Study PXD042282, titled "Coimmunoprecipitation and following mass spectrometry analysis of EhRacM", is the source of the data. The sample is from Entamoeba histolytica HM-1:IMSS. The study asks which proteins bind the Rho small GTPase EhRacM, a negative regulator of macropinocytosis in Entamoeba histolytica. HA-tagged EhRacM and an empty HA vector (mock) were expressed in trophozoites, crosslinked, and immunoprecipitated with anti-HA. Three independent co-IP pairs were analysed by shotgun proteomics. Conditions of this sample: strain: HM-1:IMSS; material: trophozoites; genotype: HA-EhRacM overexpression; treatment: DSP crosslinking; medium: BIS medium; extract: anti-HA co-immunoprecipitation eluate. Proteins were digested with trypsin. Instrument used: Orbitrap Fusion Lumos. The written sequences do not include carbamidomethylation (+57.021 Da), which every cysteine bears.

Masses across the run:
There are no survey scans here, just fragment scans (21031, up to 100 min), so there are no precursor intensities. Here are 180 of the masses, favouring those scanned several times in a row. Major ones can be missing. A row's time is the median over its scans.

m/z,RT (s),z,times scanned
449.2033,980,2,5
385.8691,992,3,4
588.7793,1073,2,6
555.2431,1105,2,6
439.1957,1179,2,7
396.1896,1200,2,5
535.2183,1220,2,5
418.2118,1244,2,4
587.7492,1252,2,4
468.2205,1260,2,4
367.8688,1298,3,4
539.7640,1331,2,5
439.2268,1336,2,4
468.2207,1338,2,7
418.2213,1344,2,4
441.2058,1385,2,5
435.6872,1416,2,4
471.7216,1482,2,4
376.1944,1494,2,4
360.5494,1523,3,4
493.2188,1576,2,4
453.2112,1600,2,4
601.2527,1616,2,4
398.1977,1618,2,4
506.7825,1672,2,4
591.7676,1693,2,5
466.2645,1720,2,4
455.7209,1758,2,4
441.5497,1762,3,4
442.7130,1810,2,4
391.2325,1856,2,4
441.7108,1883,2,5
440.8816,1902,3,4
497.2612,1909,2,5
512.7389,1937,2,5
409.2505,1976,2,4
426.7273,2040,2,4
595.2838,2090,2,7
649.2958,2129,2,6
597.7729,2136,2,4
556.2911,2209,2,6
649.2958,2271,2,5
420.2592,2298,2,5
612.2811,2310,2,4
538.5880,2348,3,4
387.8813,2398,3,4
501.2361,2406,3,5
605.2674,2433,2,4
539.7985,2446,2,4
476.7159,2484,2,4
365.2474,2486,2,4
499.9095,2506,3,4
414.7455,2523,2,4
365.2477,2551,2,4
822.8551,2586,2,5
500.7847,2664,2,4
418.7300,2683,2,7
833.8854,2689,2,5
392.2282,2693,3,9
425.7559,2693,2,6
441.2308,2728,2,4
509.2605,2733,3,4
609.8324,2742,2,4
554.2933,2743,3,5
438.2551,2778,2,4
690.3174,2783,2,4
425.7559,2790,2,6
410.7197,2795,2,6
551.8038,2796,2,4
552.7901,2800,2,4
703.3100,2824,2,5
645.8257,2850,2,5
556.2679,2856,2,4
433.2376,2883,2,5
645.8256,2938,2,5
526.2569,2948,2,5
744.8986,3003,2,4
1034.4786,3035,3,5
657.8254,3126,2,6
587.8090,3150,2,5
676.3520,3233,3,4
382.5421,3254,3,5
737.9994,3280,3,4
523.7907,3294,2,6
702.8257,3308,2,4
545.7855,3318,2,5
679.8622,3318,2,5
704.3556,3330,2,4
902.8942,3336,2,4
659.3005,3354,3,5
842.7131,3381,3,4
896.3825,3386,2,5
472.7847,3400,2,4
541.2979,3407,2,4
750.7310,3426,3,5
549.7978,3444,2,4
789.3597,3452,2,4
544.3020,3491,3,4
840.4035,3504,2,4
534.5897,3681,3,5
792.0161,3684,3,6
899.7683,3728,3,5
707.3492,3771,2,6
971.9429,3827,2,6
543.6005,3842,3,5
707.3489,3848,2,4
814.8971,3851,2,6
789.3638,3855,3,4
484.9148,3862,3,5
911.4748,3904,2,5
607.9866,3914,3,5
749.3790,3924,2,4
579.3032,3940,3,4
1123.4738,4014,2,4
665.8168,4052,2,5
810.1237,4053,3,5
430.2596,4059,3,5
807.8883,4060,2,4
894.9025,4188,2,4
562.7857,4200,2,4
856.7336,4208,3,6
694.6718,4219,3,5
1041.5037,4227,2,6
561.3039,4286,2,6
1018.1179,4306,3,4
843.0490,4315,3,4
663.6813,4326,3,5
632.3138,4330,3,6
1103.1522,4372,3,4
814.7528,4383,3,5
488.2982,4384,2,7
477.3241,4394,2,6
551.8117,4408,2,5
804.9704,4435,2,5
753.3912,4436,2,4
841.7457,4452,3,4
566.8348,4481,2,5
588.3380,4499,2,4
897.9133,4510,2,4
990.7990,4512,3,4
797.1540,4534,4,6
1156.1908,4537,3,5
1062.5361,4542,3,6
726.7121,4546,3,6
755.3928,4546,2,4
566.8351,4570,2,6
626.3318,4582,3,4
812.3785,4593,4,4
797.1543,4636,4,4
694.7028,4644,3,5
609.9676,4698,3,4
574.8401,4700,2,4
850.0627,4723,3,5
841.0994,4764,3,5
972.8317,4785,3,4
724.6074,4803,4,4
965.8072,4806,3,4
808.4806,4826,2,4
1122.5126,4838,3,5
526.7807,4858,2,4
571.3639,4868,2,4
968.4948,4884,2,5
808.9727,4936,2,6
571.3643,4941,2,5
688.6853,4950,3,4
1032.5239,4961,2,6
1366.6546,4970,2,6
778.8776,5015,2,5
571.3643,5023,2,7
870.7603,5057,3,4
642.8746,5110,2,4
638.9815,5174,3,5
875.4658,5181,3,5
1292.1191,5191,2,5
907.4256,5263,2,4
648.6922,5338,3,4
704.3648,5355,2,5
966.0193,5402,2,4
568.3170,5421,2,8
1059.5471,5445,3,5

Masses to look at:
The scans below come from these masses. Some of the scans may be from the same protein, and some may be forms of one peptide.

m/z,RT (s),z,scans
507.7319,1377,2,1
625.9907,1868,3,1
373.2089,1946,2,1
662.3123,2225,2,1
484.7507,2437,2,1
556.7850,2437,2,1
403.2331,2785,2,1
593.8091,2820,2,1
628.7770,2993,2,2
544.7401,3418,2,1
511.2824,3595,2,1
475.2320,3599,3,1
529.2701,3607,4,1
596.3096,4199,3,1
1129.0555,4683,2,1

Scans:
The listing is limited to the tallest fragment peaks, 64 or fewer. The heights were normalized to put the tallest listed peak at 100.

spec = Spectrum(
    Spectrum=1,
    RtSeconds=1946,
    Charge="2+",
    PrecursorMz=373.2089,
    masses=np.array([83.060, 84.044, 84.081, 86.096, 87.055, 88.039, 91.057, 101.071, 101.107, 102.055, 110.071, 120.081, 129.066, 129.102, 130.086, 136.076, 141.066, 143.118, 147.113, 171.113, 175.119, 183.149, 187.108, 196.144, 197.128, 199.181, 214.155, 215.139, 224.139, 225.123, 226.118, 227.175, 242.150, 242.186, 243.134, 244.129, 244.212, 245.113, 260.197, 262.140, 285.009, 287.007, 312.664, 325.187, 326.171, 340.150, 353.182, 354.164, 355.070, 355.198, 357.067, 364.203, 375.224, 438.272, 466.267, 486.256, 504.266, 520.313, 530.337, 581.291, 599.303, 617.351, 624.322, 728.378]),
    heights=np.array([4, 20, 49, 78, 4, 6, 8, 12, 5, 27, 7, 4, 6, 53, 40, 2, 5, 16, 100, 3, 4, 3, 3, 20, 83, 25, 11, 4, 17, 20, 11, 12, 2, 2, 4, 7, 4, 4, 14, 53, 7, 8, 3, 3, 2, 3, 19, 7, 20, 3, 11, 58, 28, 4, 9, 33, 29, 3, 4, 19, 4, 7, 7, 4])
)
Peaks accounted for:
147.113	y1
262.140	y2
375.224	y3
504.266	y4
242.150	b3
599.303	b6
129.102	y1-H2O
130.086	y1-NH3
244.129	y2-H2O
245.113	y2-NH3
486.256	y4-H2O
224.139	b3-H2O
353.182	b4-H2O
466.267	b5-H2O
581.291	b6-H2O
214.155	a3
364.203	prec-H2O²⁺
143.118	int. LG-CO
171.113	int. LG
215.139	int. EL-CO
225.123	int. EL-H2O
243.134	int. EL
84.044	Imm-E-H2O
84.081	Imm-K-NH3
86.096	Imm-L/I
88.039	Imm-D
101.107	Imm-K
102.055	Imm-E
Rank 1: ALGELDK (prob. 0.45) / AGLELDK (prob. 0.15)
From: Uncharacterized protein (EHI_096350, C4LWE8), if the peptide is right

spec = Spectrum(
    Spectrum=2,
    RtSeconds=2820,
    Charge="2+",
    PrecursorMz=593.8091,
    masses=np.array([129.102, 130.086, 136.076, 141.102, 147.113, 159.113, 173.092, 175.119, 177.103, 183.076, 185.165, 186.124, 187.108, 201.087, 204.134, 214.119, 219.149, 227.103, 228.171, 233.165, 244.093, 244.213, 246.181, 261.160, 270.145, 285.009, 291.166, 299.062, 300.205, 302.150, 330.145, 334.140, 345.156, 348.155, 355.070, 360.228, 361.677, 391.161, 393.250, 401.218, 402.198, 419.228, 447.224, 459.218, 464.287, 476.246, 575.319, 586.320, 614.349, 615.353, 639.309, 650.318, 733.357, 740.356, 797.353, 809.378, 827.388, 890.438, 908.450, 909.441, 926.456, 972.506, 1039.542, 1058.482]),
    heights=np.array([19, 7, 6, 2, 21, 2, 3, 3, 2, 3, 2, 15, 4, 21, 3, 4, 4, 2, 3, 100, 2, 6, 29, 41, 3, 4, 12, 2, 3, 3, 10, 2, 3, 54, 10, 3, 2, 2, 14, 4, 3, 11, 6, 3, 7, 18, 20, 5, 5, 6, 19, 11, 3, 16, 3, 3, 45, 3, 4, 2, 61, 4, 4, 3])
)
Peaks accounted for:
147.113	y1
204.134	y2
291.166	y3
419.228	y4
476.246	y5
639.309	y6
740.356	y7
827.388	y8
926.456	y9
1039.542	y10
261.160	b2
360.228	b3
129.102	y1-H2O
130.086	y1-NH3
186.124	y2-H2O
187.108	y2-NH3
401.218	y4-H2O
402.198	y4-NH3
459.218	y5-NH3
361.677	y7-H2O²⁺
809.378	y8-H2O
908.450	y9-H2O
233.165	a2
136.076	Imm-Y
Rank 1: FIVSTYGQSGK (prob. 0.99)
From: Uncharacterized protein (EHI_020330, C4M7U5)

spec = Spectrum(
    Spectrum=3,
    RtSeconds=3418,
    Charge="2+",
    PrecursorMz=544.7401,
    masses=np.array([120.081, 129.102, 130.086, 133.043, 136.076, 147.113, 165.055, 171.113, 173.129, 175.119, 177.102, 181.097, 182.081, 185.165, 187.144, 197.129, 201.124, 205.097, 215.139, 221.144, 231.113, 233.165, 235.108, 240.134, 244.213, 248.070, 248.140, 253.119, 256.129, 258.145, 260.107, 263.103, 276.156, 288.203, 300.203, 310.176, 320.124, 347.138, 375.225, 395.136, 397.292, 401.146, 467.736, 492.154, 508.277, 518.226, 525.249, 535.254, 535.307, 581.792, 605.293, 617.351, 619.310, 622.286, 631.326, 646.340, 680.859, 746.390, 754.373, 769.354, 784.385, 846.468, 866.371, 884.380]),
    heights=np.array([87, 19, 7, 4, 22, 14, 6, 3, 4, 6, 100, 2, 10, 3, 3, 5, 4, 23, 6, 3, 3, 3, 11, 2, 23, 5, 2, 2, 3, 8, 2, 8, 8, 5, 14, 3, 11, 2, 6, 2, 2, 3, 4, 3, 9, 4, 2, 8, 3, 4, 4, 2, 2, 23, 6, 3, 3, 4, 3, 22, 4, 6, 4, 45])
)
Peaks accounted for:
147.113	y1
276.156	y2
375.225	y3
535.254	y4
622.286	y5
769.354	y6
884.380	y7
205.097	b2
320.124	b3
129.102	y1-H2O
130.086	y1-NH3
258.145	y2-H2O
518.226	y4-NH3
866.371	y7-H2O
177.102	a2
235.108	int. FS
248.070	int. SC
260.107	int. CV
263.103	int. FD
347.138	int. SCV
395.136	int. FSC
120.081	Imm-F
133.043	Imm-C(cam)
Rank 1: GFDFSCVEK (prob. 0.99)
From: non-specific serine/threonine protein kinase (EHI_068600, B1N2K6)

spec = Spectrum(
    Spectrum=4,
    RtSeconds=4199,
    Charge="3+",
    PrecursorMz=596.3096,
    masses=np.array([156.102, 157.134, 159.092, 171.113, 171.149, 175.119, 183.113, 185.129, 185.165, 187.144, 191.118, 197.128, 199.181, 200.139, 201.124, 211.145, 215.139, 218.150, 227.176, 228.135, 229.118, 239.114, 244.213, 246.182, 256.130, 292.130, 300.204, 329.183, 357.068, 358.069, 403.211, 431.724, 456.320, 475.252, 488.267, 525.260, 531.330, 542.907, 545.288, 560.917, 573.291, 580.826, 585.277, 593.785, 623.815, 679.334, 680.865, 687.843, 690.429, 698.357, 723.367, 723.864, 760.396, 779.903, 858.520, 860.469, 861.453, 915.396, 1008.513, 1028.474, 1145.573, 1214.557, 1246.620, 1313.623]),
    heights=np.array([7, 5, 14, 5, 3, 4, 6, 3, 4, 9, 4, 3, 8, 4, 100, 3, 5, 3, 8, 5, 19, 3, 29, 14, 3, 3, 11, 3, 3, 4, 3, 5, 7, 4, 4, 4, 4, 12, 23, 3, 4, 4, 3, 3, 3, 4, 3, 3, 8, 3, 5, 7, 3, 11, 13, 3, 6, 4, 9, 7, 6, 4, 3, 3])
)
Peaks accounted for:
246.182	y2
531.330	y4
760.396	y6
861.453	y7
1008.513	y8
1145.573	y9
573.291	y9²⁺
1246.620	y10
623.815	y10²⁺
687.843	y11²⁺
723.367	y12²⁺
779.903	y13²⁺
229.118	b2
679.334	y11-NH3²⁺
201.124	a2
157.134	int. LA-CO
185.129	int. LA
199.181	int. IL-CO
227.176	int. IL
239.114	int. TH
159.092	Imm-W
723.864	y12²⁺ M+1
Rank 1: DILAQTHFTNDWVVK (prob. 0.99)
From: non-specific serine/threonine protein kinase (EHI_068600, B1N2K6)

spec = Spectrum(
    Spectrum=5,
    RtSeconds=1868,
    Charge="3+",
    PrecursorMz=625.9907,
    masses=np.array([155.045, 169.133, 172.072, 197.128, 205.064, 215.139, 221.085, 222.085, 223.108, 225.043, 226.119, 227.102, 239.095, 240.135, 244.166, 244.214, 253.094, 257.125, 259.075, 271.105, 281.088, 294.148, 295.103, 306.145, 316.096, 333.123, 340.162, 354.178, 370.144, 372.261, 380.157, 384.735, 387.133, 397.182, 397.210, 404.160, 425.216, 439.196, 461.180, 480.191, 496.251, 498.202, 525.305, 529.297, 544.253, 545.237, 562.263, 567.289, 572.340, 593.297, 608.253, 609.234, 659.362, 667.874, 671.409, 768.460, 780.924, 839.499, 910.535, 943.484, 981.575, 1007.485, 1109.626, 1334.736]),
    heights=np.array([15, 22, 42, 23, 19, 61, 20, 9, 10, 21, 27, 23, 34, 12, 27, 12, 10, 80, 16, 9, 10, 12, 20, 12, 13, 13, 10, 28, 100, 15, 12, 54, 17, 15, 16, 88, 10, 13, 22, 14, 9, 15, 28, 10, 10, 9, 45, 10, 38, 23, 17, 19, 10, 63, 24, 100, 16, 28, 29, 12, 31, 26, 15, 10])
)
Peaks accounted for:
244.166	y2
372.261	y3
572.340	y5
671.409	y6
768.460	y7
384.735	y7²⁺
839.499	y8
910.535	y9
981.575	y10
1109.626	y11
1334.736	y13
667.874	y13²⁺
780.924	y15²⁺
172.072	b2
659.362	y13-NH3²⁺
155.045	b2-NH3
240.135	int. AAP
354.178	int. PQQ
397.210	int. PVAE
425.216	int. PQQA
496.251	int. PQQAA
525.305	int. PVAEK
567.289	int. PQQAAA
Rank 1: GNSGPEPQQAAAPVAEKPK (prob. 0.99)
From: Uncharacterized protein (EHI_020330, C4M7U5)

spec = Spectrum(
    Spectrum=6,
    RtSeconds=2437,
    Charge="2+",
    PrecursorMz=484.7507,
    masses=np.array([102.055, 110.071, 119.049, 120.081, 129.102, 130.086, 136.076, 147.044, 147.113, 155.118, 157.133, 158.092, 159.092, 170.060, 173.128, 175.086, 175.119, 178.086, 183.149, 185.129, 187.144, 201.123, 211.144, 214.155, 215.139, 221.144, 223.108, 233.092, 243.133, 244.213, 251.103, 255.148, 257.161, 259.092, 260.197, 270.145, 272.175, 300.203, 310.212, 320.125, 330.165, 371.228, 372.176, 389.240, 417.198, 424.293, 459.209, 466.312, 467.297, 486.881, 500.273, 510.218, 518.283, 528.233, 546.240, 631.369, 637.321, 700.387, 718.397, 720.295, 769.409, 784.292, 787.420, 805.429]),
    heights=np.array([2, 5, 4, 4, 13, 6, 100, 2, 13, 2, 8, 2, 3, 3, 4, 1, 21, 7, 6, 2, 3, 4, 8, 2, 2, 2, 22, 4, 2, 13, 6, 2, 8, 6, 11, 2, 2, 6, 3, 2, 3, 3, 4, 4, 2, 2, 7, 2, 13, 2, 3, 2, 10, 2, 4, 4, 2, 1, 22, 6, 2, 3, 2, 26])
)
Peaks accounted for:
147.113	y1
260.197	y2
389.240	y3
518.283	y4
631.369	y5
718.397	y6
805.429	y7
251.103	b2
129.102	y1-H2O
130.086	y1-NH3
371.228	y3-H2O
500.273	y4-H2O
700.387	y6-H2O
787.420	y7-H2O
233.092	b2-H2O
320.125	b3-H2O
223.108	a2
173.128	int. SI-CO
201.123	int. SI
215.139	int. IE-CO
243.133	int. IE
259.092	int. EE
330.165	int. SIE
372.176	int. IEE
417.198	int. SSIE
459.209	int. SIEE
102.055	Imm-E
136.076	Imm-Y
Rank 1: YSSIEEIK (prob. 0.99)
From: non-specific serine/threonine protein kinase (EHI_068600, B1N2K6)

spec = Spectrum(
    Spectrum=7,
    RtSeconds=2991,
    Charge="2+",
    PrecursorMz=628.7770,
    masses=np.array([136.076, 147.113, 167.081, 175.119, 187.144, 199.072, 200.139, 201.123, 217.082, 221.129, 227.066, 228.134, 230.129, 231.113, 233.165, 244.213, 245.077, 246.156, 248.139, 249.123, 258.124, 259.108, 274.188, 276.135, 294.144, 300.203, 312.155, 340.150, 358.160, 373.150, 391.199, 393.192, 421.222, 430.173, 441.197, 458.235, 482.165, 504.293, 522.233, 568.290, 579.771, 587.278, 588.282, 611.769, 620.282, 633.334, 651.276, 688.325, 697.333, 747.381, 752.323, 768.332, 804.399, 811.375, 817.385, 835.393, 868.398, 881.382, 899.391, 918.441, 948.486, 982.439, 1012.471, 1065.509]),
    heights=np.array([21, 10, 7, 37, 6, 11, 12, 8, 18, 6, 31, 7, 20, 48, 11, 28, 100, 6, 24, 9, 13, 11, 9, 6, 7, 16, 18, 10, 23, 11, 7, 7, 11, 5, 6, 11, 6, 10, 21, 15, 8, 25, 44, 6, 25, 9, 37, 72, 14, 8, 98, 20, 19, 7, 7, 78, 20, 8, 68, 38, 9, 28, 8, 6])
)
Peaks accounted for:
175.119	y1
246.156	y2
393.192	y3
522.233	y4
651.276	y5
752.323	y6
899.391	y7
1012.471	y8
245.077	b2
358.160	b3
458.235	y4-CH4SO
587.278	y5-CH4SO
688.325	y6-CH4SO
835.393	y7-CH4SO
881.382	y7-H2O
441.197	y7-H2O²⁺
227.066	b2-H2O
340.150	b3-H2O
217.082	a2
Rank 1: EDIFTEEM(ox)AR (prob. 0.99)
From: non-specific serine/threonine protein kinase (EHI_068600, B1N2K6)

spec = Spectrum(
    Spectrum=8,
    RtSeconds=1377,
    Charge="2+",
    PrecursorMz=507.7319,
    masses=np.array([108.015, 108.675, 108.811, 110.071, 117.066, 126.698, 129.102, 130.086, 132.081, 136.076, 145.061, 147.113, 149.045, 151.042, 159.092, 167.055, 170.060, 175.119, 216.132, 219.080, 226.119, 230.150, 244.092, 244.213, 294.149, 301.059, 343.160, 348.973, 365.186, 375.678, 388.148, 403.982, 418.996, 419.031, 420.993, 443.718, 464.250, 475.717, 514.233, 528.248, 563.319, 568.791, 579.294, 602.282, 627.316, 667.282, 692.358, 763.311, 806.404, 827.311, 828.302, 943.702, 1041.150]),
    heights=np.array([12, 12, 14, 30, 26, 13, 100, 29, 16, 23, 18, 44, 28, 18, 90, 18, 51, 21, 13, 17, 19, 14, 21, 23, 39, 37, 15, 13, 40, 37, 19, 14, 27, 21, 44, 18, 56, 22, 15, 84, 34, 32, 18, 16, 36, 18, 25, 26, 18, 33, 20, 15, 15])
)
Peaks accounted for:
147.113	y1
294.149	y2
365.186	y3
528.248	y4
627.316	y5
145.061	b2
388.148	b4
129.102	y1-H2O
130.086	y1-NH3
230.150	y2-CH4SO
464.250	y4-CH4SO
563.319	y5-CH4SO
692.358	y6-CH4SO
806.404	y7-CH4SO
117.066	a2
343.160	int. NEV
136.076	Imm-Y
Rank 1: GSNEVYAM(ox)K (prob. 0.99)
From: non-specific serine/threonine protein kinase (EHI_068600, B1N2K6)

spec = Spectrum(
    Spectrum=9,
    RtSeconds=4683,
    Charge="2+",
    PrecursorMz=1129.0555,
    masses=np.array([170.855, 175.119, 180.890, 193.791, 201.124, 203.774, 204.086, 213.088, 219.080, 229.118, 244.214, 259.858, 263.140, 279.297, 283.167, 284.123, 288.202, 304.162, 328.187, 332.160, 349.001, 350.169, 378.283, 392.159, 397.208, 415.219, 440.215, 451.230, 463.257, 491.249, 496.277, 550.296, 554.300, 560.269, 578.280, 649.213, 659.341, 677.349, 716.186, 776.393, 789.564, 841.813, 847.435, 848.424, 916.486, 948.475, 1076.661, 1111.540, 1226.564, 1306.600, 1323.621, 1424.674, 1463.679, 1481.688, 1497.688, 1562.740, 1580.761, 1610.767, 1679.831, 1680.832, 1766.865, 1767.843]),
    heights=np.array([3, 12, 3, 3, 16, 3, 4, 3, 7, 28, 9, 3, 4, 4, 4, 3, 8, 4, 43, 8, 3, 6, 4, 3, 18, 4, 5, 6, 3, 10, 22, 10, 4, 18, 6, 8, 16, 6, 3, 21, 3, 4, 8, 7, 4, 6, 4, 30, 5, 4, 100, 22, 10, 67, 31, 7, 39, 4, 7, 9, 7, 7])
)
Peaks accounted for:
175.119	y1
304.162	y2
451.230	y3
550.296	y4
776.393	y6
847.435	y7
948.475	y8
1111.540	y9
1226.564	y10
1323.621	y11
1424.674	y12
1580.761	y14
1679.831	y15
1766.865	y16
229.118	b2
328.187	b3
491.249	b4
578.280	b5
677.349	b6
1306.600	y11-NH3
1562.740	y14-H2O
560.269	b5-H2O
659.341	b6-H2O
916.486	b9-H2O
201.124	a2
463.257	a4
213.088	int. PD
263.140	int. VY
332.160	int. VYS-H2O
350.169	int. VYS
397.208	int. APEV
1680.832	y15 M+1
Rank 1: DLVYSVVGTPDYTAPEVFER (prob. 0.99)
From: non-specific serine/threonine protein kinase (EHI_068600, B1N2K6)

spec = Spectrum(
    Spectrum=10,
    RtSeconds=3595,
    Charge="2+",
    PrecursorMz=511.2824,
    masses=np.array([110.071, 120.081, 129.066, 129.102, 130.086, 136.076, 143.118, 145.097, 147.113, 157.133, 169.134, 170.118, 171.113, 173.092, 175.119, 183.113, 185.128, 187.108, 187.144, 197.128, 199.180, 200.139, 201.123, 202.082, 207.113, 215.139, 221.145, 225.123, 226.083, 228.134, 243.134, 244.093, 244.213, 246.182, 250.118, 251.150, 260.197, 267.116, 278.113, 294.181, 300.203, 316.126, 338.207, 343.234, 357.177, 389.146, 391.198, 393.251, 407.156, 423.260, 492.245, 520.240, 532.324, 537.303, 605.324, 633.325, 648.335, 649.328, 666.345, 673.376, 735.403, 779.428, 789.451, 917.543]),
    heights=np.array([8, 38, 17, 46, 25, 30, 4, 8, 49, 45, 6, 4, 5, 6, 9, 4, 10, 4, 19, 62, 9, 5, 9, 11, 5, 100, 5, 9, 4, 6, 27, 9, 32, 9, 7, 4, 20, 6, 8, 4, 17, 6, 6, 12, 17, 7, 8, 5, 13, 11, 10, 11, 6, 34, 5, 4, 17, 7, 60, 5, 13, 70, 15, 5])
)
Peaks accounted for:
147.113	y1
260.197	y2
423.260	y3
537.303	y4
666.345	y5
779.428	y6
243.134	b2
129.102	y1-H2O
130.086	y1-NH3
648.335	y5-H2O
225.123	b2-H2O
338.207	b3-H2O
215.139	a2
226.083	int. EN-H2O
244.093	int. EN
250.118	int. NY-CO
278.113	int. NY
357.177	int. LEN
389.146	int. ENY-H2O
391.198	int. NYL
407.156	int. ENY
520.240	int. LENY
136.076	Imm-Y
Rank 1: EILENYLK (prob. 0.99)
From: non-specific serine/threonine protein kinase (EHI_068600, B1N2K6)

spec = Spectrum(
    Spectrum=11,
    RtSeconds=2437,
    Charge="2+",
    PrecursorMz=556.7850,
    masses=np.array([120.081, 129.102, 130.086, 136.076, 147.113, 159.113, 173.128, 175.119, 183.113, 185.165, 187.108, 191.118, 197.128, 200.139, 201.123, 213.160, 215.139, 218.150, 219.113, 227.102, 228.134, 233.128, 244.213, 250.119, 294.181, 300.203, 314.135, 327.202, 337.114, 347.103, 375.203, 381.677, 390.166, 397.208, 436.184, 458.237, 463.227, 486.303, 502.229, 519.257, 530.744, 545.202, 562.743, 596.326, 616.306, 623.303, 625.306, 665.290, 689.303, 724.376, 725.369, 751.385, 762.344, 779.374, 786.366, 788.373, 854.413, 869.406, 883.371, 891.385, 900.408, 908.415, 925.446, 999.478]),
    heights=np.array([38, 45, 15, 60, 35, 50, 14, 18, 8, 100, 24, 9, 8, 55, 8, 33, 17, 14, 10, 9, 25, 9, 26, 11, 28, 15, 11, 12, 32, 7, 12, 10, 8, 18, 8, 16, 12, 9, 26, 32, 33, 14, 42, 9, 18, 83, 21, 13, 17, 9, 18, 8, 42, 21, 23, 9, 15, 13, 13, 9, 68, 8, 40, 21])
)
Peaks accounted for:
147.113	y1
397.208	y3
623.303	y5
786.366	y6
900.408	y7
999.478	y8
213.160	b2
327.202	b3
129.102	y1-H2O
130.086	y1-NH3
185.165	a2
314.135	int. PES
390.166	int. YPE
136.076	Imm-Y
Rank 1: IVNYPESYK (prob. 0.99)
From: non-specific serine/threonine protein kinase (EHI_068600, B1N2K6)
Further peaks fit a co-eluting peptide: KFENPYEPTCADAK (3+, m/z 557.26): y2 218.150, b4 519.257, b5 616.306, y6 665.290, y7 762.344, b6 779.374, y8 891.385, b7 908.415

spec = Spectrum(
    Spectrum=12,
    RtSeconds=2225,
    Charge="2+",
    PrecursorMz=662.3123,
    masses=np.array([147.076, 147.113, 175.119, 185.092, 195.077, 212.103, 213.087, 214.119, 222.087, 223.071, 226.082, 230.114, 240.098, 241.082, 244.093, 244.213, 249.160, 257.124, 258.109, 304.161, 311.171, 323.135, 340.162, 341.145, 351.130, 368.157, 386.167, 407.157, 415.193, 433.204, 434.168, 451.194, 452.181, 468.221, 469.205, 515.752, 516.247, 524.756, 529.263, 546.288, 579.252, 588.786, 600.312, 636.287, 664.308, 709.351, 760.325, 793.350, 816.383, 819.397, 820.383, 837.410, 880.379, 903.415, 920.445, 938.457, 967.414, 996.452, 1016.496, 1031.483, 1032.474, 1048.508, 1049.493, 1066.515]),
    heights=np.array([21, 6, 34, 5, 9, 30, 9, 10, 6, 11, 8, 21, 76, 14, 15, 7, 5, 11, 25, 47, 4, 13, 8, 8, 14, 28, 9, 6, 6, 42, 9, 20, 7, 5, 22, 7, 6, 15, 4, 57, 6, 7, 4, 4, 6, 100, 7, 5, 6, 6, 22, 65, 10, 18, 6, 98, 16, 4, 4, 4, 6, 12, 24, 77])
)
Peaks accounted for:
175.119	y1
304.161	y2
433.204	y3
546.288	y4
709.351	y5
837.410	y6
938.457	y7
1066.515	y8
258.109	b2
386.167	b3
415.193	y3-H2O
529.263	y4-NH3
819.397	y6-H2O
820.383	y6-NH3
920.445	y7-H2O
1048.508	y8-H2O
1049.493	y8-NH3
524.756	y8-H2O²⁺
588.786	y9-H2O²⁺
240.098	b2-H2O
241.082	b2-NH3
368.157	b3-H2O
469.205	b4-H2O
760.325	b6-H2O
230.114	a2
257.124	int. QQ
Rank 1: EQQTQYLEER (prob. 0.99)
From: non-specific serine/threonine protein kinase (EHI_068600, B1N2K6)
Further peaks fit a co-eluting peptide: ENISSEAM(ox)EAAR (2+, m/z 662.30): b2 244.093, y6 664.308, y7 793.350, y8 880.379, y9 967.414

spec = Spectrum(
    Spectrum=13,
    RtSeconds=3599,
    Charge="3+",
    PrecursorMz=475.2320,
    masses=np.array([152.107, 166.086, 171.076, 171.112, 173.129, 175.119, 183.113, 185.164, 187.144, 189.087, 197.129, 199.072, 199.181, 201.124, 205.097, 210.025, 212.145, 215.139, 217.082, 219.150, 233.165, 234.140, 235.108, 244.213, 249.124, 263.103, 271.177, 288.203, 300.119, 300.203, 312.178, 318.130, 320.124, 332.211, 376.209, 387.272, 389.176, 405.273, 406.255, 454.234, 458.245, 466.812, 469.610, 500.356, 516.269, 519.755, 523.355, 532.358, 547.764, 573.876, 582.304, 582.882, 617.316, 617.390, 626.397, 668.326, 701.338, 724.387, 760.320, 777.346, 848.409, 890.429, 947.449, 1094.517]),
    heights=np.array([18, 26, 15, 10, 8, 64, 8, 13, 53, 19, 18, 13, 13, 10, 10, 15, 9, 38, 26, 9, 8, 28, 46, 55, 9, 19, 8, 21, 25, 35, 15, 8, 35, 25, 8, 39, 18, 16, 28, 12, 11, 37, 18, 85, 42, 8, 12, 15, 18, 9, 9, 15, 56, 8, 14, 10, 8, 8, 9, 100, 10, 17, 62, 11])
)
Peaks accounted for:
175.119	y1
312.178	y2
516.269	y4
617.316	y5
777.346	y6
389.176	y6²⁺
890.429	y7
947.449	y8
1094.517	y9
547.764	y9²⁺
215.139	b2
760.320	y6-NH3
197.129	b2-H2O
187.144	a2
320.124	int. DFG
Rank 1: LTDFGLCTGFHR (prob. 0.99)
From: non-specific serine/threonine protein kinase (EHI_068600, B1N2K6)

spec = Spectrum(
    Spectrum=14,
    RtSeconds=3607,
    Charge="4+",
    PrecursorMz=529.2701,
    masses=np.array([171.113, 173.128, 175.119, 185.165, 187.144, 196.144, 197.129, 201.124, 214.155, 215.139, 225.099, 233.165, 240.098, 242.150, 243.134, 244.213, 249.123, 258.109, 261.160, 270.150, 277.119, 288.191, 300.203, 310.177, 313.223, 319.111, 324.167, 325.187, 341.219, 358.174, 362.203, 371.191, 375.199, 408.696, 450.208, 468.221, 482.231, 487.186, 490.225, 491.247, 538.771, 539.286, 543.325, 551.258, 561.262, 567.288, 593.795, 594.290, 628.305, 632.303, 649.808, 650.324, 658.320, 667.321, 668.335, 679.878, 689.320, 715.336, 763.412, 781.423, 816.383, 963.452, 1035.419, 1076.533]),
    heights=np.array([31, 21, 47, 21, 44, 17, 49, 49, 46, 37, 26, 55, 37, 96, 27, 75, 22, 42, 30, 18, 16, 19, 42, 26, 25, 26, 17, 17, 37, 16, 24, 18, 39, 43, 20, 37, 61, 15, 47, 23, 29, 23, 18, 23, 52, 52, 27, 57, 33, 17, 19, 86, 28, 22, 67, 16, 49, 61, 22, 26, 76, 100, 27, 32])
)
Peaks accounted for:
362.203	y3
491.247	y4
628.305	y5
715.336	y6
358.174	y6²⁺
816.383	y7
408.696	y7²⁺
963.452	y8
482.231	y8²⁺
1076.533	y9
538.771	y9²⁺
667.321	y11²⁺
324.167	b3
468.221	b5
567.288	b6
668.335	b7
781.423	b8
593.795	y10-H2O²⁺
594.290	y10-NH3²⁺
658.320	y11-H2O²⁺
450.208	b5-H2O
650.324	b7-H2O
763.412	b8-H2O
173.128	int. VT-CO
187.144	int. TL-CO
197.129	int. TL-H2O
201.124	int. VT
214.155	int. QI-CO
215.139	int. TL
225.099	int. SH
233.165	int. IF-CO
240.098	int. EQ-H2O
242.150	int. QI
243.134	int. LE
249.123	int. FT
258.109	int. EQ
261.160	int. IF
371.191	int. LEQ
Rank 1: VSHSGVTLEQIFTSHENTK (prob. 0.99)
From: non-specific serine/threonine protein kinase (EHI_068600, B1N2K6)

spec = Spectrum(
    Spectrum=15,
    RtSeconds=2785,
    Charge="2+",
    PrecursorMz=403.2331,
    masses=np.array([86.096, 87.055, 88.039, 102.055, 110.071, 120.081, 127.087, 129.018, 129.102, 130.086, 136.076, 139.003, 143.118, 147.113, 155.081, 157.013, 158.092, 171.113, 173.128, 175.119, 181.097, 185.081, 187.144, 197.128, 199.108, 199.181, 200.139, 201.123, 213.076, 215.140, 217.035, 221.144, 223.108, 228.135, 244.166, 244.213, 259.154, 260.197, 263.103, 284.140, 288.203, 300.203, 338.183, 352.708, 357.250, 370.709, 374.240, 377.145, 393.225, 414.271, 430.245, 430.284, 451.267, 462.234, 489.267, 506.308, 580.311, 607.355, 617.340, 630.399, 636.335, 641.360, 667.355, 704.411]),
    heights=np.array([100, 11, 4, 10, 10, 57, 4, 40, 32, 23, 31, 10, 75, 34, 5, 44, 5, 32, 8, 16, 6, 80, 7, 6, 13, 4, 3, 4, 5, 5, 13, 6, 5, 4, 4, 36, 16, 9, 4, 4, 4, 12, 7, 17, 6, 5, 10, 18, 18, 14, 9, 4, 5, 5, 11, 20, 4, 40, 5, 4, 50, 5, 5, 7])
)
Peaks accounted for:
175.119	y1
393.225	y3
506.308	y4
607.355	y5
704.411	y6
352.708	y6²⁺
199.108	b2
158.092	y1-NH3
181.097	b2-H2O
171.113	a2
86.096	Imm-L/I
120.081	Imm-F
Rank 1: TPTIFAR (prob. 0.99)
From: Uncharacterized protein (EHI_049580, C4LUF9)

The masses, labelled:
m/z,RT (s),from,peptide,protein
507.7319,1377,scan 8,GSNEVYAM(ox)K,non-specific serine/threonine protein kinase (B1N2K6)
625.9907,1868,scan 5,GNSGPEPQQAAAPVAEKPK,Uncharacterized protein (C4M7U5)
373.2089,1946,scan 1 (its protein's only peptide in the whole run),ALGELDK (only a guess),"Uncharacterized protein (C4LWE8), if the peptide is right (rests on one peptide)"
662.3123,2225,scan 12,EQQTQYLEER,non-specific serine/threonine protein kinase (B1N2K6)
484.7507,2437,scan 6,YSSIEEIK,non-specific serine/threonine protein kinase (B1N2K6)
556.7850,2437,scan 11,IVNYPESYK,non-specific serine/threonine protein kinase (B1N2K6)
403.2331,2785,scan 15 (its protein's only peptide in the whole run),TPTIFAR,Uncharacterized protein (C4LUF9) (rests on one peptide)
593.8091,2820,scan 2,FIVSTYGQSGK,Uncharacterized protein (C4M7U5)
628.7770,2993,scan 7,EDIFTEEM(ox)AR,non-specific serine/threonine protein kinase (B1N2K6)
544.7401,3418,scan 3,GFDFSCVEK,non-specific serine/threonine protein kinase (B1N2K6)
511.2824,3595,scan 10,EILENYLK,non-specific serine/threonine protein kinase (B1N2K6)
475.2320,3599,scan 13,LTDFGLCTGFHR,non-specific serine/threonine protein kinase (B1N2K6)
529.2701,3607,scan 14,VSHSGVTLEQIFTSHENTK,non-specific serine/threonine protein kinase (B1N2K6)
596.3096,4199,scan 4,DILAQTHFTNDWVVK,non-specific serine/threonine protein kinase (B1N2K6)
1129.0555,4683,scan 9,DLVYSVVGTPDYTAPEVFER,non-specific serine/threonine protein kinase (B1N2K6)

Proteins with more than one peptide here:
- Scans 2 and 5: 2 peptides of Uncharacterized protein (EHI_020330, C4M7U5). These scans cover residues 129-139 and 176-194 of its 196 residues.
- Scans 3, 4, 6, 7, 8, 9, 10, 11, 12, 13 and 14: 11 peptides of non-specific serine/threonine protein kinase (EHI_068600, B1N2K6). These scans cover residues 25-34, 39-46, 103-111, 132-146, 176-185, 223-234, 274-293, 331-339, 365-372, 379-387 and 447-465 of its 467 residues.